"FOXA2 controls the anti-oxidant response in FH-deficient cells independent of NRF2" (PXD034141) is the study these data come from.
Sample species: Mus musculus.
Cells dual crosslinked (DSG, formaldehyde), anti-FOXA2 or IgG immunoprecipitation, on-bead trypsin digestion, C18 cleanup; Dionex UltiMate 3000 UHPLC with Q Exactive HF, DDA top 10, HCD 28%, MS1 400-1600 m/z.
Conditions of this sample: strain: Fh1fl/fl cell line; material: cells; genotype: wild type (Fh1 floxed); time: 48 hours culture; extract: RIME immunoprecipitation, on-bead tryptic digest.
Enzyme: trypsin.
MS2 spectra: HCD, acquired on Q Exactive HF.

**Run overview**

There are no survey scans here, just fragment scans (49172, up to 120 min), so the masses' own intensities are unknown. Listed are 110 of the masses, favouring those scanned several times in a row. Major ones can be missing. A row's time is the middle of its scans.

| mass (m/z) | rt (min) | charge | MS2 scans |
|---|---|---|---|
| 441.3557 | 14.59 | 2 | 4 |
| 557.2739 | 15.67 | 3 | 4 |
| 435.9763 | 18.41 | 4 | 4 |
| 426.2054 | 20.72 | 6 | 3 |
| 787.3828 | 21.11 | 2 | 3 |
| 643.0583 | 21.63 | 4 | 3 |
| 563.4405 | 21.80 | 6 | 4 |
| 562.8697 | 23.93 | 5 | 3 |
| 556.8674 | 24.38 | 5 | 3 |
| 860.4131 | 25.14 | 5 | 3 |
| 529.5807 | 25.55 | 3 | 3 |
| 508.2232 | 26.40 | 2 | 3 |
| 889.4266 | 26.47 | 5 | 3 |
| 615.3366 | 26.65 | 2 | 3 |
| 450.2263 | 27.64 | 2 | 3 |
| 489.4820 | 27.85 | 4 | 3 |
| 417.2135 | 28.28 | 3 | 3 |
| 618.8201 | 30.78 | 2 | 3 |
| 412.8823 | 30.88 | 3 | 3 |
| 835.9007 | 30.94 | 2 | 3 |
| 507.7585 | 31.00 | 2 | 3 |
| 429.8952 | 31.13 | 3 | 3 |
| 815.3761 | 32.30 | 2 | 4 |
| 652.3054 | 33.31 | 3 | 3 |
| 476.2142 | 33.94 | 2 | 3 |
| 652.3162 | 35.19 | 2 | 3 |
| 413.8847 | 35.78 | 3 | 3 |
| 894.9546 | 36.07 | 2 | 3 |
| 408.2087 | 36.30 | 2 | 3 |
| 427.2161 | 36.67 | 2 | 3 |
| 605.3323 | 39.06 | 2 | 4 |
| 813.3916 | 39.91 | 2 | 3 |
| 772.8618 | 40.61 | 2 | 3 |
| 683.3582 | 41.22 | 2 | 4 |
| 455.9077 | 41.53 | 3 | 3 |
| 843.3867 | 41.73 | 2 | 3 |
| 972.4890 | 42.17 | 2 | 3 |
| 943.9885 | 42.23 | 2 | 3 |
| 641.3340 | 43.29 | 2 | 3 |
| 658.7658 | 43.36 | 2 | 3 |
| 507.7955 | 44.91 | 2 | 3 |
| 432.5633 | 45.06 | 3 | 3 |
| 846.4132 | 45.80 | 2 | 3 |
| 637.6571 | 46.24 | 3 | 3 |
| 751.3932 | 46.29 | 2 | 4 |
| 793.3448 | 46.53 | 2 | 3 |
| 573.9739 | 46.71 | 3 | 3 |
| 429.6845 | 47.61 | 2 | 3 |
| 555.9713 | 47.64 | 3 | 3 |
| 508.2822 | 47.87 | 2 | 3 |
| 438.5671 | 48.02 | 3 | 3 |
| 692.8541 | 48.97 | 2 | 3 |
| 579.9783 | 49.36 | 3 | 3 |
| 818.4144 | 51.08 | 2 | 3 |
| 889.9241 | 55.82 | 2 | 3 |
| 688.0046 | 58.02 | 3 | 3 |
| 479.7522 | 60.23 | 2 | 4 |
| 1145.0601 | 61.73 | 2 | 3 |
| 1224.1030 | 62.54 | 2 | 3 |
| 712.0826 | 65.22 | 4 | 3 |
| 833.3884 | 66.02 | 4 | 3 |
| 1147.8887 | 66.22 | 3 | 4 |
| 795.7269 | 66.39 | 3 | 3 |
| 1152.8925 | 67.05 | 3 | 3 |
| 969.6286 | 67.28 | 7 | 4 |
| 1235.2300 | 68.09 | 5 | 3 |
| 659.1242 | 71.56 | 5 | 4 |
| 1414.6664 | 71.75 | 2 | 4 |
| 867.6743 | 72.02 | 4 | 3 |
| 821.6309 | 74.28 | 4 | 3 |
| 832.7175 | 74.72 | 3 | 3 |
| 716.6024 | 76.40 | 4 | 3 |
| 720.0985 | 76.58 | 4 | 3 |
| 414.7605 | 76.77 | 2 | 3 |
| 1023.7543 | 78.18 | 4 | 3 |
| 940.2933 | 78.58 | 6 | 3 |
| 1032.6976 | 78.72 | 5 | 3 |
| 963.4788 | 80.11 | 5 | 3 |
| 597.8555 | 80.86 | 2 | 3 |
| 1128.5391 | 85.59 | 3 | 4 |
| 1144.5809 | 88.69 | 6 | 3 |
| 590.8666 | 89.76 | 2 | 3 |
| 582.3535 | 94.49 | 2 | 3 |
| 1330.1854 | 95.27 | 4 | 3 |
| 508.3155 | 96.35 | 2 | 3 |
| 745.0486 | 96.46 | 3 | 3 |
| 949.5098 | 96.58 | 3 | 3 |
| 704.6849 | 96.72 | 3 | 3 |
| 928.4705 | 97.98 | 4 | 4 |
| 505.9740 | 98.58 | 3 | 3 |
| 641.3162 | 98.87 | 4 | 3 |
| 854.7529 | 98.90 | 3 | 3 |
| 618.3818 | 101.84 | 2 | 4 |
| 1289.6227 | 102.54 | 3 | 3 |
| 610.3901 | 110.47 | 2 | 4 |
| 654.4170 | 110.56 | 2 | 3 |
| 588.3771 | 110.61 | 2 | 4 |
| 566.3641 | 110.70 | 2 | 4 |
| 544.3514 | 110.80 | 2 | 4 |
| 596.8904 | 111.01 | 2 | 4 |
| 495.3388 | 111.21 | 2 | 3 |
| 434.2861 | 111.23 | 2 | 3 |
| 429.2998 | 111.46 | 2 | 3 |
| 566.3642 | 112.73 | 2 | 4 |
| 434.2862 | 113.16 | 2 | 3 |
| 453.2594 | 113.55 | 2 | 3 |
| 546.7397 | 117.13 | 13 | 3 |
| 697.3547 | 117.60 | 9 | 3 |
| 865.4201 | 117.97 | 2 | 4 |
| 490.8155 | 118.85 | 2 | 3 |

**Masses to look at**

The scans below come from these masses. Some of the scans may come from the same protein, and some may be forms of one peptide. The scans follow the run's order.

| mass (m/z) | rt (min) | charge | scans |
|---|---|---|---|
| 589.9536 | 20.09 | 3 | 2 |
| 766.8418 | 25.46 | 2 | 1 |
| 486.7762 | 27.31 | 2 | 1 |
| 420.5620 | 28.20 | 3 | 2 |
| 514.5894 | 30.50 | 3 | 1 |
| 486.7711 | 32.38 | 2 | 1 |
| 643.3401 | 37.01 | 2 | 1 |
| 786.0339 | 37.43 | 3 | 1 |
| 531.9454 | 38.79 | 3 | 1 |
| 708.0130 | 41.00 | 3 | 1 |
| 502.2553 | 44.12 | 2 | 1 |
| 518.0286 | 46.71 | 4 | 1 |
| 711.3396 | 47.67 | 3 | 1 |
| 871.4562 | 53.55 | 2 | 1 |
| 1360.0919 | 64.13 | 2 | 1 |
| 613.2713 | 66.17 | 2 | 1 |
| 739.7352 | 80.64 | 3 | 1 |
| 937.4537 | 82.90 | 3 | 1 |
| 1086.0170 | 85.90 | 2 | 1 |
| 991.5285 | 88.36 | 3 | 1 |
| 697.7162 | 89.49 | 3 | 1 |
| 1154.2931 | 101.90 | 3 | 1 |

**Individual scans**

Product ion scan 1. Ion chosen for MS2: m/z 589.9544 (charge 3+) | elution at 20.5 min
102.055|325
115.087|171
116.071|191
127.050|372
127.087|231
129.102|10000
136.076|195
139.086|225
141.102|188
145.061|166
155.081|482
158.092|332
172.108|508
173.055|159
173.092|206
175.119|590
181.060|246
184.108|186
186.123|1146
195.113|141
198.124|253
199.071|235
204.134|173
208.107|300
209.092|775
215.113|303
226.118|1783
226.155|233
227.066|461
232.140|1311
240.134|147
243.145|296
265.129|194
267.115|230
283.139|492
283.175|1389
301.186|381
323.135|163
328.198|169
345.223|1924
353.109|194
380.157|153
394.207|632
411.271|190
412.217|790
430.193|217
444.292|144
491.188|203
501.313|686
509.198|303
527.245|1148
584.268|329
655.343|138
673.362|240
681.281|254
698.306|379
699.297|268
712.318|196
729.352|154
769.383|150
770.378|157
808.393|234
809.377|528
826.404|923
Annotation: 301.186 [y(3)], 770.378 [b(6)], 584.268 [b(10)(2+)], 129.102 [y(1)-H2O], 226.155 [y(2)-H2O], 283.175 [y(3)-H2O], 412.217 [y(4)-NH3], 698.306 [y(7)-NH3], 136.076 [imm. Y]
Suggested sequence: LYSMKFQGPDNGQGPK via the M+1 peak
Reliability: unlikely
From: Thioredoxin-like protein 1 (Txnl1, Q8CDN6), if the peptide is right

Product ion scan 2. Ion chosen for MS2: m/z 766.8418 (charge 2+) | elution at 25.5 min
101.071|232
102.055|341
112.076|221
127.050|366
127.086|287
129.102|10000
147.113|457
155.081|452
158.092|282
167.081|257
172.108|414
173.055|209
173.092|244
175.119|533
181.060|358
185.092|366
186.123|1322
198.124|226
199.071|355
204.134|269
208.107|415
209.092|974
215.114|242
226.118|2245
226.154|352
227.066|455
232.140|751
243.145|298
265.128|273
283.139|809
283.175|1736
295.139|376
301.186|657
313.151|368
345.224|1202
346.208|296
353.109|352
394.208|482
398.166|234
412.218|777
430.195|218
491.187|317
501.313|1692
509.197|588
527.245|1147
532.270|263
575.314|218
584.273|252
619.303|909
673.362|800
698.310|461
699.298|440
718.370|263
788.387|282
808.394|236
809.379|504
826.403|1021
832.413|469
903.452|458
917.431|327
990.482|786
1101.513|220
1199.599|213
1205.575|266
Annotation: 147.113 [y(1)], 346.208 [y(3)], 532.270 [y(5)], 619.303 [y(6)], 718.370 [y(7)], 832.413 [y(8)], 903.452 [y(9)], 990.482 [y(10)], 1205.575 [y(12)], 129.102 [y(1)-H2O], 1101.513 [y(11)-NH3], 101.071 [imm. Q], 102.055 [imm. E]
Suggested sequence: DDPSQSANVSGEAQK
Reliability: possible

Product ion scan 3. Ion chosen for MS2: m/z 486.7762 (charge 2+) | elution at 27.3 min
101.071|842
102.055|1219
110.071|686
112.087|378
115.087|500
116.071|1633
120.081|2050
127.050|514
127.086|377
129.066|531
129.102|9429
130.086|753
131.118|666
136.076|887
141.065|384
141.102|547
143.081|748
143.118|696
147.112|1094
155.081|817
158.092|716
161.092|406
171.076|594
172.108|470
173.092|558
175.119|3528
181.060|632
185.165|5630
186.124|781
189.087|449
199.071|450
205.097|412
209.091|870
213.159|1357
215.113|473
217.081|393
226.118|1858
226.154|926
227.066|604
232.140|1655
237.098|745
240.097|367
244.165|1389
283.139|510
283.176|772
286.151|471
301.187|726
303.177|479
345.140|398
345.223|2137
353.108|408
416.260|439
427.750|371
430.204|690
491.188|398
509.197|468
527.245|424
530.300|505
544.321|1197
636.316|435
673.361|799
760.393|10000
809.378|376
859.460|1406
Annotation: 175.119 [y(1)], 303.177 [y(2)], 416.260 [y(3)], 544.321 [y(4)], 673.361 [y(5)], 760.393 [y(6)], 859.460 [y(7)], 213.159 [b(2)], 158.092 [y(1)-NH3], 286.151 [y(2)-NH3], 185.165 [a(2)], 345.140 [SEQ internal], 101.071 [imm. Q], 102.055 [imm. E], 112.087 [imm. R-NH3]
Suggested sequence: IVSEQLQR
Reliability: confident
From: Centrosomal protein of 135 kDa (Cep135, Q6P5D4)

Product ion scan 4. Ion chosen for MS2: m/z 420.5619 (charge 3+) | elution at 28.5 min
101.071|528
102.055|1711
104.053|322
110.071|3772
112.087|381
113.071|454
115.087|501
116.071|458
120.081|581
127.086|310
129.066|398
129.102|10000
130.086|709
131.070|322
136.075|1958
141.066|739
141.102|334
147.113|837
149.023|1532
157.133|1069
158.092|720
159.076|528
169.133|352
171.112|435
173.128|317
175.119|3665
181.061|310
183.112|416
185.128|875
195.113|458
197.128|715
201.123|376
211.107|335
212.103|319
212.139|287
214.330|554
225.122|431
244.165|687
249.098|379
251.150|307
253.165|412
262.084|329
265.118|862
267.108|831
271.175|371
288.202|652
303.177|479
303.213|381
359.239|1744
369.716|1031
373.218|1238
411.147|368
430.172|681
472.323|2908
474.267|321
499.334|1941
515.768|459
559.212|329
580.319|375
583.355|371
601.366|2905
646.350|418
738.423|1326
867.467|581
Annotation: 175.119 [y(1)], 288.202 [y(2)], 359.239 [y(3)], 472.323 [y(4)], 601.366 [y(5)], 738.423 [y(6)], 369.716 [y(6)(2+)], 867.467 [y(7)], 515.768 [y(8)(2+)], 158.092 [y(1)-NH3], 271.175 [y(2)-NH3], 583.355 [y(5)-H2O], 212.139 [b(2)-H2O], 430.172 [YEH internal], 559.212 [YEHE internal], 102.055 [imm. E], 110.071 [imm. H], 112.087 [imm. R-NH3], 136.075 [imm. Y]
Suggested sequence: TKYEHELALR
Reliability: confident
From: Keratin, type I cytoskeletal 16 (KRT16, P08779, Homo sapiens) (or a close relative), a common contaminant

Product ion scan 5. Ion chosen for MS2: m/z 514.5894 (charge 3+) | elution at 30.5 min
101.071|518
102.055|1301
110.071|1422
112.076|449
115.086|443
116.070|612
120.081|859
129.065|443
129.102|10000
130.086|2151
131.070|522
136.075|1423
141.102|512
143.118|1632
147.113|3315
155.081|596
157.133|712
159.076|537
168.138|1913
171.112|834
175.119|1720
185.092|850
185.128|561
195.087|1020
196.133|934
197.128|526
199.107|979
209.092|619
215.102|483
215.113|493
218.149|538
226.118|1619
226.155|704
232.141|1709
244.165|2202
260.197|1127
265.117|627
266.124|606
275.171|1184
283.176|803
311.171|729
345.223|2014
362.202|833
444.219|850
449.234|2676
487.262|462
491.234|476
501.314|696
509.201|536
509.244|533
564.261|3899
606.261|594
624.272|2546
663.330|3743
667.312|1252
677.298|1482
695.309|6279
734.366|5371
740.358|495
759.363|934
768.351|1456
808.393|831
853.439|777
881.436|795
Annotation: 147.113 [y(1)], 218.149 [y(2)], 275.171 [y(3)], 362.202 [y(4)], 449.234 [y(5)], 564.261 [y(6)], 663.330 [y(7)], 734.366 [y(8)], 195.087 [b(2)], 266.124 [b(3)], 509.244 [b(6)], 624.272 [b(7)], 695.309 [b(8)], 808.393 [b(9)], 129.102 [y(1)-H2O], 130.086 [y(1)-NH3], 491.234 [b(6)-H2O], 606.261 [b(7)-H2O], 677.298 [b(8)-H2O], 667.312 [a(8)], 101.071 [AG-CO internal], 129.065 [AG internal], 143.118 [AV-CO internal], 157.133 [AI-CO internal], 171.112 [AV internal], 185.128 [AI internal], 215.102 [VD internal], 110.071 [imm. H]
Suggested sequence: GHAGSVDAIAVDSSGAK
Reliability: confident
From: Ribosome biogenesis protein WDR12 (Wdr12, Q9JJA4)

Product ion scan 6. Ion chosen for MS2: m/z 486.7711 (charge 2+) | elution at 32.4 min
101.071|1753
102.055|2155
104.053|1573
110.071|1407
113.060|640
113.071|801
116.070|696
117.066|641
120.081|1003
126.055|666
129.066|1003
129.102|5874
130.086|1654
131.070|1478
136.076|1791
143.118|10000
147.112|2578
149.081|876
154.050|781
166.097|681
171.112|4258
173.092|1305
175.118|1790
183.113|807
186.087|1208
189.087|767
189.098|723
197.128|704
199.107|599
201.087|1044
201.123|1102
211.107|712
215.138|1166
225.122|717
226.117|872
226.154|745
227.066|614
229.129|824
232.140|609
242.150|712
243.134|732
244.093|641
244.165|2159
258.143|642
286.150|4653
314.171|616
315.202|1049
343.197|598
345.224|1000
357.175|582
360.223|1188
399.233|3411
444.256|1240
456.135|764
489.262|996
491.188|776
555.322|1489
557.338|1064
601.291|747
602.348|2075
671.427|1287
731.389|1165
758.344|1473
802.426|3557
Annotation: 147.112 [y(1)], 360.223 [y(3)], 489.262 [y(4)], 602.348 [y(5)], 731.389 [y(6)], 802.426 [y(7)], 171.112 [b(2)], 242.150 [b(3)], 129.102 [y(1)-H2O], 130.086 [y(1)-NH3], 343.197 [y(3)-NH3], 143.118 [a(2)], 314.171 [AEL internal], 357.175 [LEN internal], 102.055 [imm. E]
Suggested sequence: AVAELENVK
Reliability: confident
From: Centrosomal protein of 135 kDa (Cep135, Q6P5D4)

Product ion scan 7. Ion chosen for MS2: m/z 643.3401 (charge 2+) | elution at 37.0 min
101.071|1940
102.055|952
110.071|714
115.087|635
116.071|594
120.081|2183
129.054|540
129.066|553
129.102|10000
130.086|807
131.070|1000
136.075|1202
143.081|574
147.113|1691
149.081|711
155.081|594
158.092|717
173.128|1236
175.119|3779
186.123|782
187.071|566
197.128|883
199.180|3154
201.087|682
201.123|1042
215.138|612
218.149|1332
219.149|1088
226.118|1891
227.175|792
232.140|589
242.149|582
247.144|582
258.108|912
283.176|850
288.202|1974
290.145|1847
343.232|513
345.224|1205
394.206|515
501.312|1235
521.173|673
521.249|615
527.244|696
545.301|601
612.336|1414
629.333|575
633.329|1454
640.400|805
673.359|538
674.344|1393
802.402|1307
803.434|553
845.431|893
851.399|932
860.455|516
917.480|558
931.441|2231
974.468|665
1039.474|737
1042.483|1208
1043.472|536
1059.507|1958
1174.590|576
Annotation: 175.119 [y(1)], 288.202 [y(2)], 545.301 [y(4)], 674.344 [y(5)], 802.402 [y(6)], 931.441 [y(7)], 1059.507 [y(8)], 227.175 [b(2)], 612.336 [b(5)], 158.092 [y(1)-NH3], 1042.483 [y(8)-NH3], 521.249 [y(8)-H2O(2+)], 199.180 [a(2)], 101.071 [imm. Q], 102.055 [imm. E]
Suggested sequence: LLQEQEQELR
Reliability: confident
From: Protein regulator of cytokinesis 1 (Prc1, Q99K43)

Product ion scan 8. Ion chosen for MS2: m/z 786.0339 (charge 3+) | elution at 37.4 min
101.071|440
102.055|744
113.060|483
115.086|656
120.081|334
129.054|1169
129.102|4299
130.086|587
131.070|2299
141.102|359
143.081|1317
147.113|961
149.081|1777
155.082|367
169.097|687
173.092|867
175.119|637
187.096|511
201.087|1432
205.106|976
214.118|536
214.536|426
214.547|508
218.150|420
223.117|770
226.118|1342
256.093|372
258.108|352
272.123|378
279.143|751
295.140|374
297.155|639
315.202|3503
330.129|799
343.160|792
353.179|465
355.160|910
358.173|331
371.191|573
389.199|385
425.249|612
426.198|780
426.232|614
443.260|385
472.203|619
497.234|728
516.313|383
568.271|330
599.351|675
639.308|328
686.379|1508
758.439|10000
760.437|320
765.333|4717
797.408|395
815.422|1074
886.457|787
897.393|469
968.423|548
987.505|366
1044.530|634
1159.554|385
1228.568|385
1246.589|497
Annotation: 147.113 [y(1)], 218.150 [y(2)], 315.202 [y(3)], 443.260 [y(4)], 599.351 [y(6)], 686.379 [y(7)], 815.422 [y(8)], 886.457 [y(9)], 987.505 [y(10)], 1044.530 [y(11)], 1159.554 [y(12)], 1246.589 [y(13)], 143.081 [b(2)], 214.118 [b(3)], 343.160 [b(4)], 472.203 [b(5)], 897.393 [b(9)], 968.423 [b(10)], 129.102 [y(1)-H2O], 130.086 [y(1)-NH3], 425.249 [y(4)-H2O], 426.232 [y(4)-NH3], 797.408 [y(8)-H2O], 1228.568 [y(13)-H2O], 115.086 [a(2)], 272.123 [AAE internal], 297.155 [QPA internal], 330.129 [AEE internal], 355.160 [EPQ internal], 426.198 [PQEA internal], 497.234 [PQEAA internal], 568.271 [PQEAAA internal], 101.071 [imm. Q], 102.055 [imm. E]
Suggested sequence: AAAEEPQEAAAASDGTAESGVQPAK
Reliability: confident
From: Ribosome production factor 1 (Rpf1, Q7TND5)

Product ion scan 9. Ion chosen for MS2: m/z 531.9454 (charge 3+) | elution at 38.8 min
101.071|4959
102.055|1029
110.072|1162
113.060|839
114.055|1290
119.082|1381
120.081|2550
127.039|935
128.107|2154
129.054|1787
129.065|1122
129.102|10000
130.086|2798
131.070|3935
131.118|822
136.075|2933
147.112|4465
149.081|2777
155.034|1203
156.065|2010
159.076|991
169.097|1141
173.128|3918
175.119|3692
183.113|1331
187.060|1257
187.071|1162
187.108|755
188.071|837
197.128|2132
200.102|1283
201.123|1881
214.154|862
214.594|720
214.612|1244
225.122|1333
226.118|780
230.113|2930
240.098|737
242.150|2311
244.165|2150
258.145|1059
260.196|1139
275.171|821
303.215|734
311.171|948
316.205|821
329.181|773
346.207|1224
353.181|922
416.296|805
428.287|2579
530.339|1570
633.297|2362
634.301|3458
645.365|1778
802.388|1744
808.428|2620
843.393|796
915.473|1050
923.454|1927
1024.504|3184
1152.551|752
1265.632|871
Annotation: 175.119 [y(1)], 303.215 [y(2)], 416.296 [y(3)], 530.339 [y(4)], 645.365 [y(5)], 808.428 [y(6)], 923.454 [y(7)], 1024.504 [y(8)], 1152.551 [y(9)], 1265.632 [y(10)], 201.123 [b(2)], 329.181 [b(3)], 183.113 [b(2)-H2O], 311.171 [b(3)-H2O], 173.128 [a(2)], 101.071 [imm. Q], 136.075 [imm. Y]
Suggested sequence: VTQLQTDYDNLKR
Reliability: confident
From: Centrosomal protein of 135 kDa (Cep135, Q6P5D4)

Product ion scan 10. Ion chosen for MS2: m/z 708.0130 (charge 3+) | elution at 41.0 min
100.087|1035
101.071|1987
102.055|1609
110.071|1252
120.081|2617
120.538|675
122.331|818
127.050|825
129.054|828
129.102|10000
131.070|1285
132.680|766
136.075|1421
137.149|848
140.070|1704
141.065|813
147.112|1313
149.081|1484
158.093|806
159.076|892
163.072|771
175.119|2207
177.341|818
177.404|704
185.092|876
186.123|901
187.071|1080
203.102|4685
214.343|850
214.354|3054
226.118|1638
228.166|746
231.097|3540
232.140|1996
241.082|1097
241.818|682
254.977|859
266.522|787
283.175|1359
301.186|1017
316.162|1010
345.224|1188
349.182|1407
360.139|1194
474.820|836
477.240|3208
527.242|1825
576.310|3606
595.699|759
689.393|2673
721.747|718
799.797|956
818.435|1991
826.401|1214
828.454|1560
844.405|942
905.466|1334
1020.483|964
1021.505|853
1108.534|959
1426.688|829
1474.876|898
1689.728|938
Annotation: 175.119 [y(1)], 349.182 [y(3)], 477.240 [y(4)], 576.310 [y(5)], 689.393 [y(6)], 818.435 [y(7)], 905.466 [y(8)], 231.097 [b(2)], 360.139 [b(3)], 844.405 [b(7)], 158.093 [y(1)-NH3], 203.102 [a(2)], 101.071 [imm. Q], 102.055 [imm. E]
Suggested sequence: TEELNKEVASN(+0.98)SELVQSSR via the M+1 peak
Reliability: probable
From: Keratin, type I cytoskeletal 16 (KRT16, P08779, Homo sapiens) (or a close relative), a common contaminant

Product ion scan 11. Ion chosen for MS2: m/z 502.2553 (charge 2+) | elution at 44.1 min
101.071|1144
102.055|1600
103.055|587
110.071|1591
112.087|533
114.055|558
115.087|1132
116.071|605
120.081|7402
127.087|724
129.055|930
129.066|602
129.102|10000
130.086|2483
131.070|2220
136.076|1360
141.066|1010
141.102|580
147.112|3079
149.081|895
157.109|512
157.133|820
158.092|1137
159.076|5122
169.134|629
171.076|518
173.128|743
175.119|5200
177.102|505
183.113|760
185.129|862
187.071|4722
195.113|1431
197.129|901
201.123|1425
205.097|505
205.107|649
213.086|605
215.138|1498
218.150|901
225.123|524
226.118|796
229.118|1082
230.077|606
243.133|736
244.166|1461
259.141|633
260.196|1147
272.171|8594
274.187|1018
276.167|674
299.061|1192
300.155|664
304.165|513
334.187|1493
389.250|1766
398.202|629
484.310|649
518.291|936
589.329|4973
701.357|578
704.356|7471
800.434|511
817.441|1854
Annotation: 175.119 [y(1)], 276.167 [y(2)], 389.250 [y(3)], 518.291 [y(4)], 589.329 [y(5)], 704.356 [y(6)], 817.441 [y(7)], 187.071 [b(2)], 300.155 [b(3)], 157.109 [y(1)-H2O], 158.092 [y(1)-NH3], 259.141 [y(2)-NH3], 159.076 [a(2)], 102.055 [imm. E], 112.087 [imm. R-NH3]
Suggested sequence: DALDAELTR
Reliability: confident
From: Centrobin (Cntrob, Q8CB62)

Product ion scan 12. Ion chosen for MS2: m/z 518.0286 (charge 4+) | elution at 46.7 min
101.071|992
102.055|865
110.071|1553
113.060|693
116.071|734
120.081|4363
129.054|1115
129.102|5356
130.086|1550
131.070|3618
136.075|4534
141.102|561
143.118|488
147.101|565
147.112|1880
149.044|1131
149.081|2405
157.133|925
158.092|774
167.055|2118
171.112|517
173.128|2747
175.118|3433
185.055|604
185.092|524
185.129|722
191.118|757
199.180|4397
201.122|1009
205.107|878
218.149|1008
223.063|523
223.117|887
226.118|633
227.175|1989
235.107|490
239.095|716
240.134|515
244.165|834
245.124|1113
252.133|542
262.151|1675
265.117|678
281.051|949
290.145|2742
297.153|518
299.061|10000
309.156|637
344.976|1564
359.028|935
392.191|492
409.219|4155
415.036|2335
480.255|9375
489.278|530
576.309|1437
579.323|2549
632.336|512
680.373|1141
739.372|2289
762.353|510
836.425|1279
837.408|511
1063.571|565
Annotation: 175.118 [y(1)], 262.151 [y(2)], 409.219 [y(3)], 480.255 [y(4)], 579.323 [y(5)], 680.373 [y(6)], 227.175 [b(2)], 1063.571 [b(9)], 632.336 [b(18)(3+)], 158.092 [y(1)-NH3], 245.124 [y(2)-NH3], 392.191 [y(3)-NH3], 199.180 [a(2)], 226.118 [GPA internal], 101.071 [imm. Q], 110.071 [imm. H], 120.081 [imm. F], 136.075 [imm. Y]
Suggested sequence: LLYTLHGHQGPATTVAFSR
Reliability: probable
From: POC1 centriolar protein homolog A (Poc1a, Q8JZX3)

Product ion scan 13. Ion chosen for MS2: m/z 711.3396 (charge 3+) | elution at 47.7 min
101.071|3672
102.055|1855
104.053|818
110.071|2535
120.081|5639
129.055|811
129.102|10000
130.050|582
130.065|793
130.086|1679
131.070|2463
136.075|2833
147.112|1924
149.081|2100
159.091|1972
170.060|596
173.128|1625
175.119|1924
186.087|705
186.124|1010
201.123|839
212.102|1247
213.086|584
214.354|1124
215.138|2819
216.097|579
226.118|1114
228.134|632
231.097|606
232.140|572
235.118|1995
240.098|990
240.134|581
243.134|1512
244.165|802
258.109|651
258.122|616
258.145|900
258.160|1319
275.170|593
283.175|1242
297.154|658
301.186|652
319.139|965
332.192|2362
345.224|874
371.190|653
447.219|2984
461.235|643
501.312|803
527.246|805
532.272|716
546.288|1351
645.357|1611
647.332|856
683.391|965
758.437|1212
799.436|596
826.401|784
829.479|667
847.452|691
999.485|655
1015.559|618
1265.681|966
Annotation: 147.112 [y(1)], 275.170 [y(2)], 332.192 [y(3)], 447.219 [y(4)], 546.288 [y(5)], 645.357 [y(6)], 243.134 [b(2)], 371.190 [b(3)], 129.102 [y(1)-H2O], 130.086 [y(1)-NH3], 258.145 [y(2)-NH3], 215.138 [a(2)], 461.235 [FVVN(+0.98) internal], 101.071 [imm. Q], 102.055 [imm. E], 110.071 [imm. H], 120.081 [imm. F], 159.091 [imm. W]
Suggested sequence: IEQWEQEHSTAFVVN(+0.98)GQK via the M+1 peak
Reliability: probable
From: Protein regulator of cytokinesis 1 (Prc1, Q99K43)

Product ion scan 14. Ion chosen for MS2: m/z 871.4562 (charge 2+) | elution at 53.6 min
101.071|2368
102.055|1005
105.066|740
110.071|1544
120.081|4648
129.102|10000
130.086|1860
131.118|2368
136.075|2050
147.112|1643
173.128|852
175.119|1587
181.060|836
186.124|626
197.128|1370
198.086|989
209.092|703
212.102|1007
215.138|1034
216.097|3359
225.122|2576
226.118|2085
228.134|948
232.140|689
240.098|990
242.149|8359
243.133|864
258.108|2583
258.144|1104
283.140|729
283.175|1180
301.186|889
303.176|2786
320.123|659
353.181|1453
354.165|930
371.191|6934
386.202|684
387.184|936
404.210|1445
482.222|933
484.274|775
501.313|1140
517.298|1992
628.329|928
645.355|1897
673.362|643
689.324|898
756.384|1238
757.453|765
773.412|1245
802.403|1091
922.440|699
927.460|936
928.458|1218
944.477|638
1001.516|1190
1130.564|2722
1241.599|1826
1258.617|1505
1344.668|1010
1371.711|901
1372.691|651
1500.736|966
Annotation: 147.112 [y(1)], 404.210 [y(3)], 517.298 [y(4)], 645.355 [y(5)], 773.412 [y(6)], 1001.516 [y(8)], 1130.564 [y(9)], 1258.617 [y(10)], 1371.711 [y(11)], 1500.736 [y(12)], 242.149 [b(2)], 371.191 [b(3)], 484.274 [b(4)], 129.102 [y(1)-H2O], 130.086 [y(1)-NH3], 258.144 [y(2)-H2O], 386.202 [y(3)-H2O], 387.184 [y(3)-NH3], 628.329 [y(5)-NH3], 756.384 [y(6)-NH3], 1241.599 [y(10)-NH3], 225.122 [b(2)-NH3], 353.181 [b(3)-H2O], 354.165 [b(3)-NH3], 215.138 [EL-CO internal], 228.134 [VQ internal], 240.098 [QE-H2O internal], 243.133 [EL internal], 258.108 [QE internal], 101.071 [imm. Q], 102.055 [imm. E]
Suggested sequence: IQELQEEVQQLQEK
Reliability: probable
From: Centrosomal protein of 135 kDa (Cep135, Q6P5D4)

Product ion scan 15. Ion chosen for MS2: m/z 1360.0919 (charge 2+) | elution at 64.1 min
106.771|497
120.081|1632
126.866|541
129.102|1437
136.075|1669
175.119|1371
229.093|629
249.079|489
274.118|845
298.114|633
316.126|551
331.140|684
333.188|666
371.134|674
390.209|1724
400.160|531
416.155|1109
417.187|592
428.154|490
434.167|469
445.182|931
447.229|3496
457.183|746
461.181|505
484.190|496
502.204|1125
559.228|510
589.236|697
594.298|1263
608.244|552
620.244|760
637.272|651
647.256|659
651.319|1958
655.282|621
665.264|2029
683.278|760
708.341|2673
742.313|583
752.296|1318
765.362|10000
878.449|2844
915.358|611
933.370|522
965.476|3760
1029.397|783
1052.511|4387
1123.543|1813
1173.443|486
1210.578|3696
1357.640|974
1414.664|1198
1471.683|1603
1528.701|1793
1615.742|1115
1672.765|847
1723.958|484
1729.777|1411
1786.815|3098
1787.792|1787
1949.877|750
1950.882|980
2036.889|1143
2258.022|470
Annotation: 333.188 [y(3)], 390.209 [y(4)], 447.229 [y(5)], 594.298 [y(6)], 651.319 [y(7)], 708.341 [y(8)], 765.362 [y(9)], 878.449 [y(10)], 965.476 [y(11)], 1052.511 [y(12)], 1123.543 [y(13)], 1210.578 [y(14)], 1357.640 [y(15)], 1414.664 [y(16)], 1471.683 [y(17)], 1528.701 [y(18)], 1615.742 [y(19)], 1672.765 [y(20)], 1729.777 [y(21)], 1786.815 [y(22)], 1949.877 [y(23)], 2036.889 [y(24)], 229.093 [b(4)], 316.126 [b(5)], 683.278 [b(8)], 933.370 [b(10)], 298.114 [b(5)-H2O], 445.182 [b(6)-H2O], 502.204 [b(7)-H2O], 665.264 [b(8)-H2O], 752.296 [b(9)-H2O], 915.358 [b(10)-H2O], 1029.397 [b(12)-H2O], 1173.443 [b(14)-H2O], 655.282 [a(8)], 120.081 [imm. F], 136.075 [imm. Y], 1950.882 [y(23) M+1]
Suggested sequence: GGGGSFGYSYGGGSGGGFSASSLGGGFGGGSR(+14.02)
Reliability: possible
From: Keratin, type I cytoskeletal 9 (KRT9, P35527, Homo sapiens) (or a close relative), a common contaminant, if the peptide is right

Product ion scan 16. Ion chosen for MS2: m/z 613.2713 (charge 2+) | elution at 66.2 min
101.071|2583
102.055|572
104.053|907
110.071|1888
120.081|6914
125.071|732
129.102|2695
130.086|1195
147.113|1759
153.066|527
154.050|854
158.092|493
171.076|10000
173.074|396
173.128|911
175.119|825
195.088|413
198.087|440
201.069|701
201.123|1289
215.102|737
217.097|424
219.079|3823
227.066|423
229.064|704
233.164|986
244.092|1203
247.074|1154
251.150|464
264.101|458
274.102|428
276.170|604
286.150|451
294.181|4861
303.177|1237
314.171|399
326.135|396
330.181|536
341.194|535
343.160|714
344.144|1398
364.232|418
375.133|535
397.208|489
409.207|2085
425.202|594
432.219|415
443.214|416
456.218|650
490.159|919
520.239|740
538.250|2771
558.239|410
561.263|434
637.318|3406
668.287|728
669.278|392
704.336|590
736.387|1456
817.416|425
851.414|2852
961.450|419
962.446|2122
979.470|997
Annotation: 147.113 [y(1)], 294.181 [y(2)], 409.207 [y(3)], 538.250 [y(4)], 637.318 [y(5)], 736.387 [y(6)], 851.414 [y(7)], 979.470 [y(8)], 247.074 [b(2)], 375.133 [b(3)], 490.159 [b(4)], 129.102 [y(1)-H2O], 130.086 [y(1)-NH3], 276.170 [y(2)-H2O], 520.239 [y(4)-H2O], 962.446 [y(8)-NH3], 229.064 [b(2)-H2O], 219.079 [a(2)], 215.102 [DV internal], 244.092 [QD internal], 314.171 [DVV internal], 326.135 [VED-H2O internal], 343.160 [QDV internal], 344.144 [VED internal], 443.214 [DVVE internal], 101.071 [imm. Q], 102.055 [imm. E], 104.053 [imm. M], 120.081 [imm. F]
Suggested sequence: (+27.99)-SMQDVVEDFK
Reliability: likely
Other candidates: S(+27.99)MQDVVEDFK - unlikely

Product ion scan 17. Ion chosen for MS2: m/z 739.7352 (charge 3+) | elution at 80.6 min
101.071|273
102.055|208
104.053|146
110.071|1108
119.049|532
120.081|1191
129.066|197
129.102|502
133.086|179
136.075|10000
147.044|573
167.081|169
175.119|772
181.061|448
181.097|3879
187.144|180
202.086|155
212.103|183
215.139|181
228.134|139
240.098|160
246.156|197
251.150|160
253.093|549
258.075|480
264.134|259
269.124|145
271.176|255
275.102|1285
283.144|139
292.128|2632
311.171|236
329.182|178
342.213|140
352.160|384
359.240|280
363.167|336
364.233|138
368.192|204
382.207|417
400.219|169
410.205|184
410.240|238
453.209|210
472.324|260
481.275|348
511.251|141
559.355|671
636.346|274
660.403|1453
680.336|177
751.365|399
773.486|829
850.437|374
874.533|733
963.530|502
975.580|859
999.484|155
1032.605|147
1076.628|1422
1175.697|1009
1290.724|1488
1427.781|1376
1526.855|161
Annotation: 175.119 [y(1)], 246.156 [y(2)], 359.240 [y(3)], 472.324 [y(4)], 559.355 [y(5)], 660.403 [y(6)], 773.486 [y(7)], 874.533 [y(8)], 975.580 [y(9)], 1076.628 [y(10)], 1175.697 [y(11)], 1290.724 [y(12)], 1427.781 [y(13)], 1526.855 [y(14)], 963.530 [y(19)(2+)], 292.128 [b(2)], 363.167 [b(3)], 342.213 [y(3)-NH3], 271.176 [y(5)-H2O(2+)], 275.102 [b(2)-NH3], 264.134 [a(2)], 129.066 [AG internal], 187.144 [LT-CO internal], 215.139 [LT internal], 228.134 [GGL internal], 253.093 [HD internal], 329.182 [GGLT internal], 352.160 [VHD internal], 453.209 [TVHD internal], 101.071 [imm. Q], 110.071 [imm. H], 136.075 [imm. Y]
Suggested sequence: YQAGGLTVHDVTTTLTSLLAR
Reliability: confident
From: Epiplakin (Eppk1, Q8R0W0)

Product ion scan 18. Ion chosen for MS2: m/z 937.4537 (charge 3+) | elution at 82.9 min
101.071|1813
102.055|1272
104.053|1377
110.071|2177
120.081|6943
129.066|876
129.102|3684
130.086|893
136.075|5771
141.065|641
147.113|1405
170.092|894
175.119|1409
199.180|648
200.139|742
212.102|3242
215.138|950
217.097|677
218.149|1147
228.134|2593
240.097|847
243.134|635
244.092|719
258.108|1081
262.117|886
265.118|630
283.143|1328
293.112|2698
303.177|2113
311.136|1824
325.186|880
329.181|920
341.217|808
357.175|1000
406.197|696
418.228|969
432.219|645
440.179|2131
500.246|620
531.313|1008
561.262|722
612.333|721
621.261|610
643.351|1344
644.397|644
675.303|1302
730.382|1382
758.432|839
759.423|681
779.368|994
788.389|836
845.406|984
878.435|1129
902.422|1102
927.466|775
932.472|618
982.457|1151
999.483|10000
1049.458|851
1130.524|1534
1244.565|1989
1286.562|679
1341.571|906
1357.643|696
Annotation: 175.119 [y(1)], 643.351 [y(6)], 730.382 [y(7)], 845.406 [y(8)], 1286.562 [y(11)], 357.175 [b(3)], 612.333 [b(6)], 329.181 [a(3)], 101.071 [imm. Q], 102.055 [imm. E], 136.075 [imm. Y]
Suggested sequence: VEQIAAIAQELN(+0.98)ELDYYDSPSVNAR via the M+1 peak
Reliability: likely
Other candidates: VEQIAAIAQ(+0.98)ELNELDYYDSPSVNAR via the M+1 peak - unlikely
From: Alpha-actinin-1 (Actn1, Q7TPR4)

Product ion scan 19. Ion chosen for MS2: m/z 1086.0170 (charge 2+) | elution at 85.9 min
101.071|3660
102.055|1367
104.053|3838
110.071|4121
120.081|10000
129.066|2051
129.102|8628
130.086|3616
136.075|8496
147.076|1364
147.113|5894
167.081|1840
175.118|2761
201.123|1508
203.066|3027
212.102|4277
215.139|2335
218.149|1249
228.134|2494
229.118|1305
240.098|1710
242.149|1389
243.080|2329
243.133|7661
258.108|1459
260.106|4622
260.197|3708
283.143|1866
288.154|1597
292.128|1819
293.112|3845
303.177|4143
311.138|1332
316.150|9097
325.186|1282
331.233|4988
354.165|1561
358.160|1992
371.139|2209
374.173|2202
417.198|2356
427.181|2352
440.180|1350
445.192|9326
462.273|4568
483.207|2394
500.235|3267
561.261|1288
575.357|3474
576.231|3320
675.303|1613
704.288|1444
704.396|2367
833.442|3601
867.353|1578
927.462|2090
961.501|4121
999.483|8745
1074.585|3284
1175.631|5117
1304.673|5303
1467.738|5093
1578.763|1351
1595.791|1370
Annotation: 147.113 [y(1)], 260.197 [y(2)], 331.233 [y(3)], 462.273 [y(4)], 575.357 [y(5)], 704.396 [y(6)], 833.442 [y(7)], 961.501 [y(8)], 1074.585 [y(9)], 1175.631 [y(10)], 1304.673 [y(11)], 1467.738 [y(12)], 1595.791 [y(13)], 203.066 [b(2)], 316.150 [b(3)], 445.192 [b(4)], 576.231 [b(5)], 704.288 [b(6)], 867.353 [b(7)], 129.102 [y(1)-H2O], 130.086 [y(1)-NH3], 1578.763 [y(13)-NH3], 427.181 [b(4)-H2O], 288.154 [a(3)], 417.198 [a(4)], 201.123 [DL-CO internal], 215.139 [TL internal], 229.118 [DL internal], 240.098 [QE-H2O internal], 242.149 [LQ internal], 243.133 [LE internal], 258.108 [QE internal], 260.106 [MQ internal], 292.128 [QY internal], 293.112 [YE internal], 358.160 [DLE internal], 374.173 [LEM internal], 500.235 [LQEE internal], 101.071 [imm. Q], 102.055 [imm. E], 104.053 [imm. M], 136.075 [imm. Y]
Suggested sequence: SDLEMQYETLQEELMALK
Reliability: confident
From: Keratin, type I cytoskeletal 9 (KRT9, P35527, Homo sapiens) (or a close relative), a common contaminant

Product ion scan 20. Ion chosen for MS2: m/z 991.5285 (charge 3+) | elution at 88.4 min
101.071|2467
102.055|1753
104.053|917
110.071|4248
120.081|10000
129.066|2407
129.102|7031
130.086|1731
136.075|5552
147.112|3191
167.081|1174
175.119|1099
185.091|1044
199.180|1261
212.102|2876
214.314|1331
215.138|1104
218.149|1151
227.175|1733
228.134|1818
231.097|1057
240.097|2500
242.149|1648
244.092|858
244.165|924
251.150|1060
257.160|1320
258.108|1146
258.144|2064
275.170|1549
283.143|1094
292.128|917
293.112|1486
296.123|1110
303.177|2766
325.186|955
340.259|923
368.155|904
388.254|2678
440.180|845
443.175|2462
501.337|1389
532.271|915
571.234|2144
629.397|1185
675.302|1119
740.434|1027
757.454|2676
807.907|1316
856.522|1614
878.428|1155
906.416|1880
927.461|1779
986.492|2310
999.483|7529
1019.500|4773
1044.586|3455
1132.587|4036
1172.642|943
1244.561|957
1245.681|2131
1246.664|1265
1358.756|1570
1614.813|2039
Annotation: 147.112 [y(1)], 275.170 [y(2)], 388.254 [y(3)], 501.337 [y(4)], 629.397 [y(5)], 757.454 [y(6)], 856.522 [y(7)], 1044.586 [y(9)], 1172.642 [y(10)], 1614.813 [y(14)], 807.907 [y(14)(2+)], 906.416 [b(8)], 1019.500 [b(9)], 1132.587 [b(10)], 1358.756 [b(12)], 129.102 [y(1)-H2O], 130.086 [y(1)-NH3], 257.160 [y(2)-H2O], 258.144 [y(2)-NH3], 740.434 [y(6)-NH3], 878.428 [a(8)], 240.097 [GEA-H2O internal], 258.108 [GEA internal], 340.259 [LLI internal], 443.175 [PSEE internal], 571.234 [PSEEQ internal], 101.071 [imm. Q], 102.055 [imm. E], 104.053 [imm. M], 136.075 [imm. Y]
Suggested sequence: YKEDGEALLILLPSEEQGMVQQLLQK
Reliability: confident
From: Probable ATP-dependent RNA helicase DDX10 (Ddx10, Q80Y44)

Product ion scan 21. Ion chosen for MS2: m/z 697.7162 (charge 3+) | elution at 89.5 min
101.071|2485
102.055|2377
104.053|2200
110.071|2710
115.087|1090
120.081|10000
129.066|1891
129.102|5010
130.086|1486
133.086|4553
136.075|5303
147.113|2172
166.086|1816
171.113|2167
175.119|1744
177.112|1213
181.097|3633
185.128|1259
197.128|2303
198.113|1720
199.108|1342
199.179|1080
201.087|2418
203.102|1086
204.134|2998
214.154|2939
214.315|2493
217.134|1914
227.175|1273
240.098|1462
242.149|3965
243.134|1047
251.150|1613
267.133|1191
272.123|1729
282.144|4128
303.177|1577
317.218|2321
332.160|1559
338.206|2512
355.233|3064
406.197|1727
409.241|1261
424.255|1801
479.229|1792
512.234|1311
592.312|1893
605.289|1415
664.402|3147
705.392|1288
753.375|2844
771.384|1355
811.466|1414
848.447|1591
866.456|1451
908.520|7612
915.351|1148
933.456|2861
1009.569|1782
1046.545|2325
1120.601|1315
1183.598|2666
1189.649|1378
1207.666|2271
Annotation: 147.113 [y(1)], 204.134 [y(2)], 317.218 [y(3)], 664.402 [y(6)], 811.466 [y(7)], 908.520 [y(8)], 1009.569 [y(9)], 1207.666 [y(11)], 242.149 [b(2)], 355.233 [b(3)], 771.384 [b(7)], 129.102 [y(1)-H2O], 130.086 [y(1)-NH3], 1189.649 [y(11)-H2O], 338.206 [b(3)-NH3], 409.241 [b(4)-NH3], 753.375 [b(7)-H2O], 866.456 [b(8)-H2O], 101.071 [a(1)], 214.154 [a(2)], 171.113 [LG internal], 181.097 [PT-H2O internal], 185.128 [LA internal], 199.108 [PT internal], 199.179 [LL-CO internal], 201.087 [AE internal], 203.102 [TT internal], 227.175 [LL internal], 332.160 [PFS internal], 479.229 [PFSF internal], 592.312 [PFSFI internal], 705.392 [PFSFIL internal], 102.055 [imm. E], 120.081 [imm. F]
Suggested sequence: QLLAEESLPTTPFSFILGK
Reliability: confident
From: WD repeat-containing protein 75 (Wdr75, Q3U821)

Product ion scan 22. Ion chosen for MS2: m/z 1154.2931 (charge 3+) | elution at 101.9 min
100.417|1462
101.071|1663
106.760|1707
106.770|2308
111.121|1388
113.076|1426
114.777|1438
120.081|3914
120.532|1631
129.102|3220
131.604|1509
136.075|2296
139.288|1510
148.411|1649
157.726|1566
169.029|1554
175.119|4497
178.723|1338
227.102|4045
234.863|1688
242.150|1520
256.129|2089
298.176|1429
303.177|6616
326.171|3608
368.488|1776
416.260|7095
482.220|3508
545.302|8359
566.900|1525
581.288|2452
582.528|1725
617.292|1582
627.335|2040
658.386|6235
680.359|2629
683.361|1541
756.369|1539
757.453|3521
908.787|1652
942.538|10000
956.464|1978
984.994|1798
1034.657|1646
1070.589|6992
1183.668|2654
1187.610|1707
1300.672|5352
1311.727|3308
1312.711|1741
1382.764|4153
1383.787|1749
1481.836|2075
Annotation: 175.119 [y(1)], 303.177 [y(2)], 416.260 [y(3)], 545.302 [y(4)], 658.386 [y(5)], 757.453 [y(6)], 942.538 [y(8)], 1070.589 [y(9)], 1183.668 [y(10)], 1311.727 [y(11)], 1382.764 [y(12)], 1481.836 [y(13)], 683.361 [b(6)], 1300.672 [b(11)], 227.102 [PE internal], 242.150 [QL internal], 256.129 [PAS internal], 326.171 [PEV internal], 482.220 [PASPE internal], 581.288 [PASPEV internal], 101.071 [imm. Q], 136.075 [imm. Y]
Suggested sequence: TPELLENLYNLPASPEVVVAQLQGQVLELQR
Reliability: confident
From: CDK5 regulatory subunit-associated protein 2 (Cdk5rap2, Q8K389)

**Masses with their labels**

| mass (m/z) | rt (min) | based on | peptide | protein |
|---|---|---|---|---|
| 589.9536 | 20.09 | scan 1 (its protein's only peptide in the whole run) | LYSMKFQGPDNGQGPK via the M+1 peak (only a guess) | Txnl1, if the peptide is right (rests on one peptide) |
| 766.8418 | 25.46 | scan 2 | DDPSQSANVSGEAQK (only a guess) | - |
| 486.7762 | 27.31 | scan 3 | IVSEQLQR | Cep135 |
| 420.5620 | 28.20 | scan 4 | TKYEHELALR | KRT16 of Homo sapiens (or a close relative), a contaminant |
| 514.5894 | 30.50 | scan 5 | GHAGSVDAIAVDSSGAK | Wdr12 |
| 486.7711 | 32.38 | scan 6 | AVAELENVK | Cep135 |
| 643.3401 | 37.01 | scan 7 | LLQEQEQELR | Prc1 |
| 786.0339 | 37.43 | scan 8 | AAAEEPQEAAAASDGTAESGVQPAK | Rpf1 |
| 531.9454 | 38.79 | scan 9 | VTQLQTDYDNLKR | Cep135 |
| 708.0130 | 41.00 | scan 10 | TEELNKEVASN(+0.98)SELVQSSR via the M+1 peak | KRT16 of Homo sapiens (or a close relative), a contaminant |
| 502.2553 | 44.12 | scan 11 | DALDAELTR | Cntrob |
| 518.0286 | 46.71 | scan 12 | LLYTLHGHQGPATTVAFSR | Poc1a |
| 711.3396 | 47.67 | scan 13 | IEQWEQEHSTAFVVN(+0.98)GQK via the M+1 peak | Prc1 |
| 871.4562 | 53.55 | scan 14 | IQELQEEVQQLQEK | Cep135 |
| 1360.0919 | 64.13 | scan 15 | GGGGSFGYSYGGGSGGGFSASSLGGGFGGGSR(+14.02) (only a guess) | KRT9 of Homo sapiens (or a close relative), a contaminant, if the peptide is right |
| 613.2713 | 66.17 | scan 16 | (+27.99)-SMQDVVEDFK (site uncertain) | - |
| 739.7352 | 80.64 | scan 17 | YQAGGLTVHDVTTTLTSLLAR | Eppk1 |
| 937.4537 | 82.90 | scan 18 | VEQIAAIAQELN(+0.98)ELDYYDSPSVNAR via the M+1 peak (uncertain) | Actn1 |
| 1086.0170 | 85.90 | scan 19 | SDLEMQYETLQEELMALK | KRT9 of Homo sapiens (or a close relative), a contaminant |
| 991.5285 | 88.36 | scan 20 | YKEDGEALLILLPSEEQGMVQQLLQK | Ddx10 |
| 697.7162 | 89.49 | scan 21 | QLLAEESLPTTPFSFILGK | Wdr75 |
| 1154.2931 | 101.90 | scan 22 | TPELLENLYNLPASPEVVVAQLQGQVLELQR | Cdk5rap2 |

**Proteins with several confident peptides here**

- Scans 3, 6, 9 and 14: 4 peptides of Centrosomal protein of 135 kDa (Cep135, Q6P5D4). These scans cover residues 206-219, 671-678, 1005-1013 and 1086-1098 of its 1140 residues.
- Scans 4 and 10: 2 peptides of Keratin, type I cytoskeletal 16 (KRT16, P08779, Homo sapiens), a common contaminant. These scans cover residues 204-213 and 312-330 of its 473 residues.
- Scans 7 and 13: 2 peptides of Protein regulator of cytokinesis 1 (Prc1, Q99K43). These scans cover residues 123-132 and 410-427 of its 603 residues.